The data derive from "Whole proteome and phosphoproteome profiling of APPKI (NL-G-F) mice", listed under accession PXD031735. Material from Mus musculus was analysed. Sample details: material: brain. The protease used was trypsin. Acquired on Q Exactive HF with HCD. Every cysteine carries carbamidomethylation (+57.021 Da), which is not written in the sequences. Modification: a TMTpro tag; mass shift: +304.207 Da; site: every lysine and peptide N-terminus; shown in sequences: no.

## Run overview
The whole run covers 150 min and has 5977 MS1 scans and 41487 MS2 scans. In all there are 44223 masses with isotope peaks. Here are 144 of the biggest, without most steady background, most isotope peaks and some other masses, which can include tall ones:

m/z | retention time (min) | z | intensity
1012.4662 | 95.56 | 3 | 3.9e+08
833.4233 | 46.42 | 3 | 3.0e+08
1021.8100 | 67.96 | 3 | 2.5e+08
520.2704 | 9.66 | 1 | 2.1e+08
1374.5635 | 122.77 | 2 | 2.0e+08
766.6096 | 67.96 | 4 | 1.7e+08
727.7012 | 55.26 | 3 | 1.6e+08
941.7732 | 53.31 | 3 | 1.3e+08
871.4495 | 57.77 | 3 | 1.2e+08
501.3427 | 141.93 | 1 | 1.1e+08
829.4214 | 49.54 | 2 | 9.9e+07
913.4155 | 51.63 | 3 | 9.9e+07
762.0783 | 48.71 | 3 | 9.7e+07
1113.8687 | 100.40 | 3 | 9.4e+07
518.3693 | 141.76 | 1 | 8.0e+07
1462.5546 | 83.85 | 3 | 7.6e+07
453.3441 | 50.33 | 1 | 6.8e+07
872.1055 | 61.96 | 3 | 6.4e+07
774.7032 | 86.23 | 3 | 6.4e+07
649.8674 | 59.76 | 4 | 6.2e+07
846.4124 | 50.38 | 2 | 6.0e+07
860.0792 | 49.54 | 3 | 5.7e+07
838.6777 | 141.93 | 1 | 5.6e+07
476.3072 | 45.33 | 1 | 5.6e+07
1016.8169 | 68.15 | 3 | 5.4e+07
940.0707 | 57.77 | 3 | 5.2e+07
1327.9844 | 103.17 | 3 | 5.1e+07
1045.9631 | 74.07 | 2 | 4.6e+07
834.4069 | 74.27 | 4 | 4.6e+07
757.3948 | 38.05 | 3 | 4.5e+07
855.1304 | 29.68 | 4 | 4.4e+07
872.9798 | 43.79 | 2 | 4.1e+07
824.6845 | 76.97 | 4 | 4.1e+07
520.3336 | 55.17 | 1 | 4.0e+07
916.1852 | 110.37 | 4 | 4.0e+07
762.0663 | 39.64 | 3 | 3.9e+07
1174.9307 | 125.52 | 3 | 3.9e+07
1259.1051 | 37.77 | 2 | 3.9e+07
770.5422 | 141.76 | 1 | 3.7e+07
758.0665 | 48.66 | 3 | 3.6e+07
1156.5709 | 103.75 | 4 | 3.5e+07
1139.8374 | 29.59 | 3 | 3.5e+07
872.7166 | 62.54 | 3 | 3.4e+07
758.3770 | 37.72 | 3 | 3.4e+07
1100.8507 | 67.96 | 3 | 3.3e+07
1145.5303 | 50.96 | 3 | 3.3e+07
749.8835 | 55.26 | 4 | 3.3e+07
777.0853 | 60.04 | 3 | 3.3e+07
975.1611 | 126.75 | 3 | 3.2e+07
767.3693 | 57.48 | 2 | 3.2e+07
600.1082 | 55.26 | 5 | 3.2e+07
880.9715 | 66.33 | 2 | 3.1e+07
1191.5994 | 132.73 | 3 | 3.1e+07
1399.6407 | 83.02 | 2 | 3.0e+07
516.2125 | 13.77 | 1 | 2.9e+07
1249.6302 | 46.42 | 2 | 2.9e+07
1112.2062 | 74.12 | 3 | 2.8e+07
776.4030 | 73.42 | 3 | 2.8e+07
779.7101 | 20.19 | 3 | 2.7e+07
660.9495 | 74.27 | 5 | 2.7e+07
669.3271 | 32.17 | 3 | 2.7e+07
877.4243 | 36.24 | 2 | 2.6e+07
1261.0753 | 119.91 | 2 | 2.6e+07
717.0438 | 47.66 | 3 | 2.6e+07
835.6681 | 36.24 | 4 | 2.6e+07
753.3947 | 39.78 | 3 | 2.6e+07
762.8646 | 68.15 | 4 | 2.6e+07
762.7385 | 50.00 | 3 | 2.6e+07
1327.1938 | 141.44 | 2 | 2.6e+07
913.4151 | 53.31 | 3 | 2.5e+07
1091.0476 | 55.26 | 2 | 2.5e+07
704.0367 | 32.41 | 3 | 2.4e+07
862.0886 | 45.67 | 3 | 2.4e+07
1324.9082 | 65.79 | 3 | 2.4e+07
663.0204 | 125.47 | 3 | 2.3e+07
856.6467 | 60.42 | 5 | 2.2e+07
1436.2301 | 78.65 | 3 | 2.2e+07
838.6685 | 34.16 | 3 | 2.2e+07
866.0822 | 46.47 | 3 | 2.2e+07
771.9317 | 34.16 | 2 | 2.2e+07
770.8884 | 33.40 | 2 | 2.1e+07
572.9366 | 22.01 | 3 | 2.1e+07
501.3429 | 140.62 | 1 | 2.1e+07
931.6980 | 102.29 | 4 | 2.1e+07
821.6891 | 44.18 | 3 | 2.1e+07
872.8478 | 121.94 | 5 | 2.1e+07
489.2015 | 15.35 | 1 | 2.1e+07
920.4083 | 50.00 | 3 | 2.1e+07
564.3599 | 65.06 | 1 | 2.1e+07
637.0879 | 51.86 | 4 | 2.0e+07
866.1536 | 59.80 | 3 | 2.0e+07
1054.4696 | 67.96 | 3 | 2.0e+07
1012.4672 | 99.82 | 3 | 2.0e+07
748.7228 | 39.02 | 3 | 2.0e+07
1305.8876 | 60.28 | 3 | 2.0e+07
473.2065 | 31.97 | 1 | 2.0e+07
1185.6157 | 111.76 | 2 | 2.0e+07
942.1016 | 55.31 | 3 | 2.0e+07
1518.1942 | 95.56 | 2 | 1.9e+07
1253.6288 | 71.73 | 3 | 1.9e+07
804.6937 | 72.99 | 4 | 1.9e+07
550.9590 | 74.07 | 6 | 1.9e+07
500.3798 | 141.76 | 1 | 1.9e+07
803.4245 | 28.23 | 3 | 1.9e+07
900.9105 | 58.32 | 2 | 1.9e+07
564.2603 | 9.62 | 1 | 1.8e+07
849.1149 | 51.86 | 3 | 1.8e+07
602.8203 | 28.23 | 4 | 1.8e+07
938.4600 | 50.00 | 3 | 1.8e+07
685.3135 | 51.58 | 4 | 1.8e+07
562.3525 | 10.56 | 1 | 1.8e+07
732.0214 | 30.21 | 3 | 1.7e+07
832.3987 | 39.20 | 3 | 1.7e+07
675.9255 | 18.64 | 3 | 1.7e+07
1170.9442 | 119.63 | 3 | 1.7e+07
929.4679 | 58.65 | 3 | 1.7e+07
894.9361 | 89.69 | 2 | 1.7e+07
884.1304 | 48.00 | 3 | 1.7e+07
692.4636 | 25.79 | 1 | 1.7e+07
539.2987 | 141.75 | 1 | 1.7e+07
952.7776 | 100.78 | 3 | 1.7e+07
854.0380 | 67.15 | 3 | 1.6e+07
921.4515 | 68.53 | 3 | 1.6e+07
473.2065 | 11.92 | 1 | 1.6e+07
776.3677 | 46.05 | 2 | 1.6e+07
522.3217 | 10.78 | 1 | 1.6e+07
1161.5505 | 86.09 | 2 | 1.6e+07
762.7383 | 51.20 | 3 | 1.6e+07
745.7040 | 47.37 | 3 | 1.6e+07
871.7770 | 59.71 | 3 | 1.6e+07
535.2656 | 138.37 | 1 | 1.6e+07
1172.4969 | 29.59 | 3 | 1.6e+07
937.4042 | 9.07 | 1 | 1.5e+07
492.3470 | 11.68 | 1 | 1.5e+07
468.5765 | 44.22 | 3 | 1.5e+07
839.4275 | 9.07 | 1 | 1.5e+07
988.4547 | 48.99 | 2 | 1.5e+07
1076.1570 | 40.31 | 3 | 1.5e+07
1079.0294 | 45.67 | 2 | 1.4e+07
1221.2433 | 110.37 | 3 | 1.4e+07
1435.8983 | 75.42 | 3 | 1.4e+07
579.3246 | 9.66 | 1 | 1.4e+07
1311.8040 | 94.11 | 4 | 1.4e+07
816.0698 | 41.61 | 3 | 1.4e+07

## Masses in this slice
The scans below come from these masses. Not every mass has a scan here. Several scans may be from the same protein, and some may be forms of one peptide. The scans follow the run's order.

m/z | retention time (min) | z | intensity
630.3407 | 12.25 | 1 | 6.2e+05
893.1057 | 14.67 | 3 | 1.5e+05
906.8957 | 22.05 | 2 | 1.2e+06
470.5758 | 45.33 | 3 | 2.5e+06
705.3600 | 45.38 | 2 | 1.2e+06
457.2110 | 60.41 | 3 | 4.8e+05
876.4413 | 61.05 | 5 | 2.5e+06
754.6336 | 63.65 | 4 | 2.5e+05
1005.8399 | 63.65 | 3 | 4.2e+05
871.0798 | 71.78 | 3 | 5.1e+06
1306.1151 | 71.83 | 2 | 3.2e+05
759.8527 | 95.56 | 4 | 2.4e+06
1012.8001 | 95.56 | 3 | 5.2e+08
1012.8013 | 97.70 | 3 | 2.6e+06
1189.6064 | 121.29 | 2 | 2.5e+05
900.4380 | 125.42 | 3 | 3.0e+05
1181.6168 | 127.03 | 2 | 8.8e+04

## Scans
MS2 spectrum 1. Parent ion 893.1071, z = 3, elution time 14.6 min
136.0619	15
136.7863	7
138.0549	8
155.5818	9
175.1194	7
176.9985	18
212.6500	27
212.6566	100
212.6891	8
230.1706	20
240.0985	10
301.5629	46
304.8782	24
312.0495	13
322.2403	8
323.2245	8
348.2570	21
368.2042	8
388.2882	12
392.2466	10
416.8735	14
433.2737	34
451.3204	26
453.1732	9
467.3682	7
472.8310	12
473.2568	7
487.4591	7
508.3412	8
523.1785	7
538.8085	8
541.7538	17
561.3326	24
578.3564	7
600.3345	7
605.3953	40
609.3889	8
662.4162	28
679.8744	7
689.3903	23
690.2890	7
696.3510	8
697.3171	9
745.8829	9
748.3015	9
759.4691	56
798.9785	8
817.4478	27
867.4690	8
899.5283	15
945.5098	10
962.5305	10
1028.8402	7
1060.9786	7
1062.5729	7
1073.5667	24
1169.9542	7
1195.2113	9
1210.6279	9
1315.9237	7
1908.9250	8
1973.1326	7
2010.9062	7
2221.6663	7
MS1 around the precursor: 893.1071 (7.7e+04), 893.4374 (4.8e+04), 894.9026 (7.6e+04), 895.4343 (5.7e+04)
Identified fragments:
y(1)+ 451.32
y(2)+ 508.34
y(3)+ 605.40
y(4)+ 662.42
y(5)+ 759.47
b(1)+ 433.27
b(2)+ 561.33
b(3)+ 689.39
b(4)+ 817.45
b(5)+ 945.51
b(6)+ 1073.57
b(7)+ 1210.63
y(7)-H3PO4+ 899.53
Putative peptide: QQQQQQHPGGSGDAS[Phospho]PGPGK
Chance of being right: 0.95
Could also be: n/a
From: Ubiquitin-conjugating enzyme E2Q-like protein 1 (Ube2ql1, E9QMD2)

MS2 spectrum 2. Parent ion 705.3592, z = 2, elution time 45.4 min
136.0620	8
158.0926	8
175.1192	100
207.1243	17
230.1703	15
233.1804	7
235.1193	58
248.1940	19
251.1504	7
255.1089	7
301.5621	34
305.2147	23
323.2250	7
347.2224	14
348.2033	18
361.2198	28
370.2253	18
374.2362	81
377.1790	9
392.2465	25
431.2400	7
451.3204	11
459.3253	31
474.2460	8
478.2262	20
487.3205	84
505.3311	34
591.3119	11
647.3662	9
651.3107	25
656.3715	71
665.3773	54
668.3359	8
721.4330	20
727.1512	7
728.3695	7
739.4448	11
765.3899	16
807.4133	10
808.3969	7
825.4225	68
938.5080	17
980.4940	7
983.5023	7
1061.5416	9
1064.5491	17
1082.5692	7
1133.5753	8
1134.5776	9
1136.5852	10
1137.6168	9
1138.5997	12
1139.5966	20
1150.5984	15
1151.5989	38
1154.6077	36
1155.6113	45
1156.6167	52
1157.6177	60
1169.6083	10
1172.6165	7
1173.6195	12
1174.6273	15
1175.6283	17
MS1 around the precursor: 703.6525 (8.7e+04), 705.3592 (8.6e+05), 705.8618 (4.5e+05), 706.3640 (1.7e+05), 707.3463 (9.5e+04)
Identified fragments:
y(1)+ 175.12
y(3)+ 377.18
y(4)+ 478.23
y(5)+ 591.31
y(6)+ 728.37
y(7)+ 825.42
y(8)+ 938.51
y(1)-NH3+ 158.09
y(7)-H2O+ 807.41
y(7)-NH3+ 808.40
b(2)-H3PO4+ 487.32
b(4)-H3PO4+ 721.43
b(4)-H3PO4++ 361.22
b(8)-H3PO4+ 1137.62
precursor-H3PO4++ 656.37
int(IPH) 348.20
int(PHITSD) 651.31
tag ion 305.21
Putative peptide: S[Phospho]IPHITSDR
Chance of being right: 0.99
Could also be: n/a
From: Dihydropyrimidinase-related protein 1 (Crmp1, P97427)

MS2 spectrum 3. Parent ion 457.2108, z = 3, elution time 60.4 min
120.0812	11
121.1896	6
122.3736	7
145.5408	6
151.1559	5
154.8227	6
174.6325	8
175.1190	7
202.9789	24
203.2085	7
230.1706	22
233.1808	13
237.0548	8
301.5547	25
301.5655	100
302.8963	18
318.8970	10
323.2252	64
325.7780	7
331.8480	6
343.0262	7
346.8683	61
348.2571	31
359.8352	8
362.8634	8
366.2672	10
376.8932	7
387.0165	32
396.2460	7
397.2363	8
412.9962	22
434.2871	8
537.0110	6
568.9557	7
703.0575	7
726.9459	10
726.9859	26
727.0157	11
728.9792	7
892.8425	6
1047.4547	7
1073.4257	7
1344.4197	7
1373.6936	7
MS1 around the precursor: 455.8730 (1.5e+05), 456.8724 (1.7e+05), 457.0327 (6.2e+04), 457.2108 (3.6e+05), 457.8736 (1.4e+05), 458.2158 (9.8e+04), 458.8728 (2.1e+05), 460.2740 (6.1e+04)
Identified fragments: -
Putative peptide: no confident match

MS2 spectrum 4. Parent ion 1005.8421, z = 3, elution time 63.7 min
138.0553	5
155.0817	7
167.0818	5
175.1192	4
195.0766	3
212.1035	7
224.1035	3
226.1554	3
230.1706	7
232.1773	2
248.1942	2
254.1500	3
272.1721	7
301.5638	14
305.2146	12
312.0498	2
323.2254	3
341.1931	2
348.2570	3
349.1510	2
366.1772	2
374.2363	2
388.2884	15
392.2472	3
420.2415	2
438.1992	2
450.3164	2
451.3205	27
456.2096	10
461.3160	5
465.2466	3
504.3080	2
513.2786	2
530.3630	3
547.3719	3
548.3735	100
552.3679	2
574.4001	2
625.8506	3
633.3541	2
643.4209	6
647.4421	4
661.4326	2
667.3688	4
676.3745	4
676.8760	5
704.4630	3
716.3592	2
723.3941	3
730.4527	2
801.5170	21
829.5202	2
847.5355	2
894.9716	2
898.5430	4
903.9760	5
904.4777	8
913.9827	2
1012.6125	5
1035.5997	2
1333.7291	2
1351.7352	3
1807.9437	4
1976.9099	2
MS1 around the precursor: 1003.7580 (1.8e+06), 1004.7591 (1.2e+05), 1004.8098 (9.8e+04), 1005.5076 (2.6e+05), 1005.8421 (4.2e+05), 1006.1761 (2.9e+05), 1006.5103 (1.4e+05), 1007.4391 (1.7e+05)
Identified fragments:
y(1)+ 451.32
y(2)+ 548.37
y(3)+ 647.44
y(4)+ 704.46
y(5)+ 801.52
y(7)+ 1012.61
b(1)+ 461.32
b(2)+ 574.40
b(3)+ 661.43
b(5)+ 847.54
y(2)-H2O+ 530.36
y(11)-H3PO4++ 676.88
b(3)-H2O+ 643.42
b(4)-H2O+ 730.45
b(5)-H2O+ 829.52
int(PG) 155.08
int(PN) 212.10
int(PGV) 254.15
int(PNPG) 366.18
int(PNPGV) 465.25
tag ion 305.21
Putative peptide: RLSSVSHSQT[Phospho]PGS[Phospho]VDPNPGVPK selected as M+1
Chance of being right: 0.40
Could also be: RLSSVS[Phospho]HSQT[Phospho]PGSVDPNPGVPK selected as M+1 (0.15); RLSSVSHS[Phospho]QT[Phospho]PGSVDPNPGVPK selected as M+1 (0.15); RLSSVS[Phospho]HSQTPGS[Phospho]VDPNPGVPK selected as M+1 (0.10)
From: G-protein coupled receptor 165 (Gpr165, Q3V3A3), if the peptide is right

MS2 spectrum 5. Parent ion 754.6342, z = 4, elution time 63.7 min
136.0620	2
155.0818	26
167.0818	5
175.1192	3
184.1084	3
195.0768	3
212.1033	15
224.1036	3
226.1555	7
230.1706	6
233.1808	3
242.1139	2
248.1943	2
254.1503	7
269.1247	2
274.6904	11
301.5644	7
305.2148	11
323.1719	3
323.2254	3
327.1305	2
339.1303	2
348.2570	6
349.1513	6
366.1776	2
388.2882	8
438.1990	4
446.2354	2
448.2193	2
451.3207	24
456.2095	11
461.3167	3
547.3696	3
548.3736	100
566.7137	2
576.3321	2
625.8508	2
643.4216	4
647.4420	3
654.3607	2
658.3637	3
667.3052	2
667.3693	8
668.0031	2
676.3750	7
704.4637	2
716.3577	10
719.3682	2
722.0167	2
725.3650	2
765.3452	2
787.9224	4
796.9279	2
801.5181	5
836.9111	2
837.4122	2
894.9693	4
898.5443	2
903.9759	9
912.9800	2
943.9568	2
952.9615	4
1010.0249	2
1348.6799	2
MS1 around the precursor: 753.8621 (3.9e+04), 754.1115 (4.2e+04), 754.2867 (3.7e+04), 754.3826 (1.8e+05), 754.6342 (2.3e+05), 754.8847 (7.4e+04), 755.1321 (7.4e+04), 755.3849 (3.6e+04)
Identified fragments:
y(1)+ 451.32
y(2)+ 548.37
y(2)++ 274.69
y(3)+ 647.44
y(4)+ 704.46
y(5)+ 801.52
b(1)+ 461.32
b(3)-H2O+ 643.42
b(9)-H2O+ 1348.68
b(10)-H3PO4++ 725.37
b(10)-H2O++ 765.35
b(15)-H3PO4++ 952.96
int(PG) 155.08
int(PN-CO) 184.11
int(PN) 212.10
int(PGS-H2O) 224.10
int(PGS) 242.11
int(PGV) 254.15
int(NPG) 269.12
int(DPN) 327.13
int(PNPG) 366.18
int(PGSVD) 456.21
tag ion 305.21
Putative peptide: RLSSVSHS[Phospho]QT[Phospho]PGSVDPNPGVPK selected as M+1
Chance of being right: 0.20
Could also be: RLS[Phospho]SVS[Phospho]HSQTPGSVDPNPGVPK selected as M+1 (0.10); RLSSVS[Phospho]HS[Phospho]QTPGSVDPNPGVPK selected as M+1 (0.10); RLSSVS[Phospho]HSQT[Phospho]PGSVDPNPGVPK selected as M+1 (0.10)
From: G-protein coupled receptor 165 (Gpr165, Q3V3A3), if the peptide is right

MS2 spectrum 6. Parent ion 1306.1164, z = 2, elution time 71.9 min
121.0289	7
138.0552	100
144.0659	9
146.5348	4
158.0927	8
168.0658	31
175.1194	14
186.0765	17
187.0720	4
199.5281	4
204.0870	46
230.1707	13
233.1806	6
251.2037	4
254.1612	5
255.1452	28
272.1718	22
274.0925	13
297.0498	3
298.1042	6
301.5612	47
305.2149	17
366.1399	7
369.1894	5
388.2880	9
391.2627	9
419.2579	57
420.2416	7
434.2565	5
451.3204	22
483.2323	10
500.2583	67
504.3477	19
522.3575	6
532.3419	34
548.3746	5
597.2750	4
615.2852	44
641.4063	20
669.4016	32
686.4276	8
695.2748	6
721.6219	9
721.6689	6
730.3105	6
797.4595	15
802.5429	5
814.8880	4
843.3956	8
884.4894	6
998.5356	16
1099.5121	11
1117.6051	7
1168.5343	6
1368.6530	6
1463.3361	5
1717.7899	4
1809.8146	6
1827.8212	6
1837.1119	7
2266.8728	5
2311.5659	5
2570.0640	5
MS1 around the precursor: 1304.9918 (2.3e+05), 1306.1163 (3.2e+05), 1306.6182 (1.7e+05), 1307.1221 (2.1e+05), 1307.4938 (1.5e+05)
Identified fragments:
y(1)+ 175.12
y(2)+ 272.17
y(4)+ 500.26
y(5)+ 615.29
y(6)+ 730.31
y(7)+ 843.40
y(10)+ 1099.51
b(1)+ 419.26
b(2)+ 532.34
b(3)+ 669.40
b(4)+ 797.46
b(5)+ 884.49
b(6)+ 998.54
y(1)-NH3+ 158.09
y(2)-H2O+ 254.16
y(2)-NH3+ 255.15
y(3)-NH3+ 369.19
y(4)-NH3+ 483.23
y(5)-H2O+ 597.28
y(11)-H3PO4+ 1168.53
y(13)-H3PO4+ 1368.65
a(1)+ 391.26
a(2)+ 504.35
a(3)+ 641.41
tag ion 305.21
Putative peptide: NLHQSNFSLS[Phospho]GAQIDDNNPR
Chance of being right: 0.90
Could also be: NLHQSNFS[Phospho]LSGAQIDDNNPR (0.10)
From: Dihydropyrimidinase-related protein 1 (Crmp1, P97427)

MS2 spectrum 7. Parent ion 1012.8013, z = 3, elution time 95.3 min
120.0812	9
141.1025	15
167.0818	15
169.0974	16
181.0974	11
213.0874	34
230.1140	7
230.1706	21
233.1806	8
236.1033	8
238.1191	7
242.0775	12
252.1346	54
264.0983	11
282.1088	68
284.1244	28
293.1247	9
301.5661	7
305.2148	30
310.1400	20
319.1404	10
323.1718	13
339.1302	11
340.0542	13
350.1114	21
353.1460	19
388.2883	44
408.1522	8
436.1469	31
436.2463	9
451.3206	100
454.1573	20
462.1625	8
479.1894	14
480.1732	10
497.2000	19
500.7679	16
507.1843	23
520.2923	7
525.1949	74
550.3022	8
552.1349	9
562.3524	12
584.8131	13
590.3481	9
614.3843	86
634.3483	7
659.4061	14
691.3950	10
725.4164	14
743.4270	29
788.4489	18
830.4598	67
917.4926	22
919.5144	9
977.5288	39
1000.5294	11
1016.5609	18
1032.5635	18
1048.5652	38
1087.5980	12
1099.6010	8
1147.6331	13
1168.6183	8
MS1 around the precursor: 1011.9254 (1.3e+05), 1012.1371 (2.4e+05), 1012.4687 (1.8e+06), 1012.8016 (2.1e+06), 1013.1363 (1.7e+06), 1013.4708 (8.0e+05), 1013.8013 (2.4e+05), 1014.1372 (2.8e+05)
Identified fragments:
y(1)+ 451.32
y(2)+ 614.38
y(4)++ 436.25
y(5)+ 1000.53
y(5)++ 500.77
y(3)-NH3+ 725.42
tag ion 305.21
Putative peptide: M[Oxidation]GCS[Phospho]LCS[Phospho]AQKQEEQYK selected as M+1
Chance of being right: 0.35
Could also be: n/a
From: PDZ domain containing RING finger 3 (Pdzrn3, A0A5F8MPS6), if the peptide is right

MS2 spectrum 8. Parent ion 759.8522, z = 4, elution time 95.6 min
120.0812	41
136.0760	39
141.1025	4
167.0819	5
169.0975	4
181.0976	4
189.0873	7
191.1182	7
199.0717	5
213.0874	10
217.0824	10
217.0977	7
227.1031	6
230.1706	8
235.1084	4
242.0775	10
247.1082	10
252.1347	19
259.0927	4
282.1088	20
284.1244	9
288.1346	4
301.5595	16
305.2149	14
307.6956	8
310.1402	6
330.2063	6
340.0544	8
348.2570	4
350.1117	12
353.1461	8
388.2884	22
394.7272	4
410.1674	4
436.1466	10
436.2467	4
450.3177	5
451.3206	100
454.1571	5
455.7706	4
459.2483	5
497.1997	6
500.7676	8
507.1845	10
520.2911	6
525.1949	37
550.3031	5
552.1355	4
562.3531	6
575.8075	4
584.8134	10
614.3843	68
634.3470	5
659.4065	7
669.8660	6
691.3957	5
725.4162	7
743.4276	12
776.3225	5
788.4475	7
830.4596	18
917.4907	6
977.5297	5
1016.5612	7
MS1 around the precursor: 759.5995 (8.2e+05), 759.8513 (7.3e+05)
Identified fragments: -
Putative peptide: no peptide assigned

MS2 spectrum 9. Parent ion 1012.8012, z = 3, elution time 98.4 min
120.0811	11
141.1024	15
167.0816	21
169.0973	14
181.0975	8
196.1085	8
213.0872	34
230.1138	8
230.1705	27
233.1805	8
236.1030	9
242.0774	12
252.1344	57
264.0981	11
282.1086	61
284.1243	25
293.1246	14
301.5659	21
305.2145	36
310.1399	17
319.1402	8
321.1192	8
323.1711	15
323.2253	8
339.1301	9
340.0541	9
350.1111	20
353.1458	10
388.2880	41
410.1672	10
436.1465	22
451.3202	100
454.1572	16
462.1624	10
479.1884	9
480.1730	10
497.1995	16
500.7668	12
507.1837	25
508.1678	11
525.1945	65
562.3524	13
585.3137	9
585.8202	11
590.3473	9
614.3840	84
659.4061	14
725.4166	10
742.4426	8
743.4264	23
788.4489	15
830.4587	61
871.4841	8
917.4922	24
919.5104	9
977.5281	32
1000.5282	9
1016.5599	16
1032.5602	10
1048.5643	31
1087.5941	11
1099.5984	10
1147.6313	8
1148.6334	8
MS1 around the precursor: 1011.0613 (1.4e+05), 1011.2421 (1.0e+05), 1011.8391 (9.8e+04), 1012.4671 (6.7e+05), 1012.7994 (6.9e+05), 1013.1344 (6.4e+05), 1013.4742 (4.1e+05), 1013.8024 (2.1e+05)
Identified fragments:
y(1)+ 451.32
y(2)+ 614.38
y(3)+ 742.44
y(4)+ 871.48
y(5)+ 1000.53
y(5)++ 500.77
y(3)-NH3+ 725.42
tag ion 305.21
Putative peptide: M[Oxidation]GCS[Phospho]LCS[Phospho]AQKQEEQYK selected as M+1
Chance of being right: 0.65
Could also be: n/a
From: PDZ domain containing RING finger 3 (Pdzrn3, A0A5F8MPS6), if the peptide is right

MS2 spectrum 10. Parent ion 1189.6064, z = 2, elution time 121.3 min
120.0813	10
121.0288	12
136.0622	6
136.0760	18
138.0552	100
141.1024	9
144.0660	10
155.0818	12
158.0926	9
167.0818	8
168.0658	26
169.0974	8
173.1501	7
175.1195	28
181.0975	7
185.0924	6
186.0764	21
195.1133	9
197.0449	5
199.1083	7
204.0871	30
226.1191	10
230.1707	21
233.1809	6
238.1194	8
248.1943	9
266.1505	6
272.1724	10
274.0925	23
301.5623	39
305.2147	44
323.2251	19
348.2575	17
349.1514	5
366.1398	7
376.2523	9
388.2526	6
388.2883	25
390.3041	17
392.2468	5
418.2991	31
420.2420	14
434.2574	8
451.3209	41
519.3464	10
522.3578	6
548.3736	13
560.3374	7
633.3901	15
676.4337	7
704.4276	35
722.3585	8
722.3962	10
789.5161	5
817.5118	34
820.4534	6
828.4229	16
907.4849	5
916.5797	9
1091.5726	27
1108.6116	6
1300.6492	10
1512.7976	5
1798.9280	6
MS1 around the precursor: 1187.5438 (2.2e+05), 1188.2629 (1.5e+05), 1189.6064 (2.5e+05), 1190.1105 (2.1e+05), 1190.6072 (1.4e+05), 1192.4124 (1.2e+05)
Identified fragments:
y(1)+ 175.12
y(8)+ 820.45
y(9)+ 907.48
y(11)+ 1091.57
b(1)+ 418.30
b(2)+ 519.35
b(3)+ 633.39
b(4)+ 704.43
b(5)+ 817.51
b(6)+ 916.58
y(1)-NH3+ 158.09
a(1)+ 390.30
a(4)+ 676.43
a(5)+ 789.52
tag ion 305.21
Putative peptide: LTNALVGM[Oxidation]S[Phospho]PSSSLSALSSR
Chance of being right: 0.98
Could also be: n/a
From: plus-end-directed kinesin ATPase (Kif1a, A0A087WQE8)

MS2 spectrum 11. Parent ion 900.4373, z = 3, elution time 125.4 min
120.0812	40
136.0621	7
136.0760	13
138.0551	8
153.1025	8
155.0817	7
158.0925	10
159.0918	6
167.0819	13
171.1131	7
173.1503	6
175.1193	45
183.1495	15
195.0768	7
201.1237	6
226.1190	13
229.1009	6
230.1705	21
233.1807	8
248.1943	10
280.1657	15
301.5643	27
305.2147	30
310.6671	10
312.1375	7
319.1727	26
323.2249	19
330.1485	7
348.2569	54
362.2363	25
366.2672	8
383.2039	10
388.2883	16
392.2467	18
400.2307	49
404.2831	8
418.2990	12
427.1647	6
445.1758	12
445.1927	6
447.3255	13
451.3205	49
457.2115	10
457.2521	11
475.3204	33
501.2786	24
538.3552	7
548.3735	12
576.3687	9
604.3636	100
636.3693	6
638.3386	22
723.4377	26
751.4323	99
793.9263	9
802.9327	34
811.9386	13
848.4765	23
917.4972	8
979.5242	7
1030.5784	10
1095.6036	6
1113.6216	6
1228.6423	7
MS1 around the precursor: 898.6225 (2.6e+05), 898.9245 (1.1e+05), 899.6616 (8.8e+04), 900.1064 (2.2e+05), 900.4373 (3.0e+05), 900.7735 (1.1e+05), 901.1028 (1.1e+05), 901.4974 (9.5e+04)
Identified fragments:
y(1)+ 175.12
y(3)+ 400.23
y(4)+ 501.28
y(5)+ 638.34
b(1)+ 362.24
b(2)+ 475.32
b(3)+ 604.36
b(4)+ 751.43
b(5)+ 848.48
b(6)+ 979.52
y(1)-NH3+ 158.09
y(3)-NH3+ 383.20
y(5)-H2O++ 310.67
y(8)-H3PO4+ 917.50
y(9)-H3PO4+ 1030.58
a(2)+ 447.33
a(3)+ 576.37
a(4)+ 723.44
int(PQ) 226.12
int(PM) 229.10
int(PMT-H2O) 312.14
int(PMT) 330.15
int(PMTD) 445.18
int(TDLD) 445.19
F immonium 120.08
tag ion 305.21
Putative peptide: GLEFPMTDLDM[Oxidation]LS[Phospho]PIHTPQR selected as M+1
Chance of being right: 0.80
Could also be: GLEFPMTDLDM[Oxidation]LSPIHT[Phospho]PQR selected as M+1 (0.10); GLEFPM[Oxidation]TDLDMLS[Phospho]PIHTPQR selected as M+1 (0.05)
From: Target of Myb1 membrane trafficking protein (Tom1, O88746)

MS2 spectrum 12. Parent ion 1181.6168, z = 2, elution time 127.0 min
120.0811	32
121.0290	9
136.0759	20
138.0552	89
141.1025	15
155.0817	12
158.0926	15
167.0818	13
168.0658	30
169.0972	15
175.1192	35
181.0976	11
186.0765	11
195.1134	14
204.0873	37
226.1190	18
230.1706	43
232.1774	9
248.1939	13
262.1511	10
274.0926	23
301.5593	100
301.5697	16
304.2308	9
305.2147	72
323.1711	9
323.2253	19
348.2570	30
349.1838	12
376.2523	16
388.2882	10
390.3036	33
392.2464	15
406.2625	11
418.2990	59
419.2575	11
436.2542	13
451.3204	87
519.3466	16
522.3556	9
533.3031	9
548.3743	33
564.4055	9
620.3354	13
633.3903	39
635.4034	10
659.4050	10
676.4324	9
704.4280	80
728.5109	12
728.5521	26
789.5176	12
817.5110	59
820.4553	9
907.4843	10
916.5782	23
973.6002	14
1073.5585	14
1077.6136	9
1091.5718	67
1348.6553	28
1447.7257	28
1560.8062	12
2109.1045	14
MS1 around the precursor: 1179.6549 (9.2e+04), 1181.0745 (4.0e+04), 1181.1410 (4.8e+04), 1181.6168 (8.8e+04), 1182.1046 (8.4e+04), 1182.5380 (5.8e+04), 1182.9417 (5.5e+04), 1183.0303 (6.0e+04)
Relative to scan 10, this peptide measures about 15.98 Da lighter. The peaks in common include that scan's b(3)+, b(4)+, b(5)+, b(6)+, y(1)+, y(8)+, y(9)+ and y(11)+.
Identified fragments:
y(1)+ 175.12
y(2)+ 262.15
y(3)+ 349.18
y(5)+ 533.30
y(6)+ 620.34
y(8)+ 820.46
y(9)+ 907.48
y(11)+ 1091.57
b(1)+ 418.30
b(2)+ 519.35
b(3)+ 633.39
b(4)+ 704.43
b(5)+ 817.51
b(6)+ 916.58
b(7)+ 973.60
y(1)-NH3+ 158.09
y(11)-H2O+ 1073.56
y(14)-H3PO4+ 1348.66
y(15)-H3PO4+ 1447.73
y(16)-H3PO4+ 1560.81
a(1)+ 390.30
a(4)+ 676.43
a(5)+ 789.52
tag ion 305.21
Putative peptide: LTNALVGMS[Phospho]PSSSLSALSSR
Chance of being right: 0.90
Could also be: n/a
From: plus-end-directed kinesin ATPase (Kif1a, A0A087WQE8)

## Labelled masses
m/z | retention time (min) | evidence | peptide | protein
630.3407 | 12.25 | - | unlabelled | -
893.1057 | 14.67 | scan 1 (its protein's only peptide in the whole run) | QQQQQQHPGGSGDAS[Phospho]PGPGK | Ube2ql1 (rests on one peptide)
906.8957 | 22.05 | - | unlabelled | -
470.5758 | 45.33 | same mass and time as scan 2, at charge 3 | S[Phospho]IPHITSDR | Crmp1
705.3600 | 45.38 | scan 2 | S[Phospho]IPHITSDR | Crmp1
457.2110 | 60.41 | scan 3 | unlabelled | -
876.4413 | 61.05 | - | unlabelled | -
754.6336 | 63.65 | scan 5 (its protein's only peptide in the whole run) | RLSSVSHS[Phospho]QT[Phospho]PGSVDPNPGVPK selected as M+1 (only a guess) | Gpr165, if the peptide is right (rests on one peptide)
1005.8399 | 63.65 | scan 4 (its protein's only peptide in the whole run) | RLSSVSHSQT[Phospho]PGS[Phospho]VDPNPGVPK selected as M+1 (only a guess) | Gpr165, if the peptide is right (rests on one peptide)
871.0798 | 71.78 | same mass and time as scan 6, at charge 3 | NLHQSNFSLS[Phospho]GAQIDDNNPR (site uncertain) | Crmp1
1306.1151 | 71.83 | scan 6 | NLHQSNFSLS[Phospho]GAQIDDNNPR (site uncertain) | Crmp1
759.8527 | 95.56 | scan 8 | unlabelled | -
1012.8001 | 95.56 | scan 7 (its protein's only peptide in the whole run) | M[Oxidation]GCS[Phospho]LCS[Phospho]AQKQEEQYK selected as M+1 (only a guess) | Pdzrn3, if the peptide is right (rests on one peptide)
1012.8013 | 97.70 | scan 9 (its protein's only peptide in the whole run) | M[Oxidation]GCS[Phospho]LCS[Phospho]AQKQEEQYK selected as M+1 (uncertain) | Pdzrn3, if the peptide is right (rests on one peptide)
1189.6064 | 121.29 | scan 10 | LTNALVGM[Oxidation]S[Phospho]PSSSLSALSSR | Kif1a
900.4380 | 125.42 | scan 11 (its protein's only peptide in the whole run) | GLEFPMTDLDM[Oxidation]LS[Phospho]PIHTPQR selected as M+1 (site uncertain) | Tom1 (rests on one peptide)
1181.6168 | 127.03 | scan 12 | LTNALVGMS[Phospho]PSSSLSALSSR | Kif1a

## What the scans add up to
- Scans 2 and 6: 2 peptides of Dihydropyrimidinase-related protein 1 (Crmp1, P97427). These scans cover residues 8-16 and 533-552 of its 572 residues.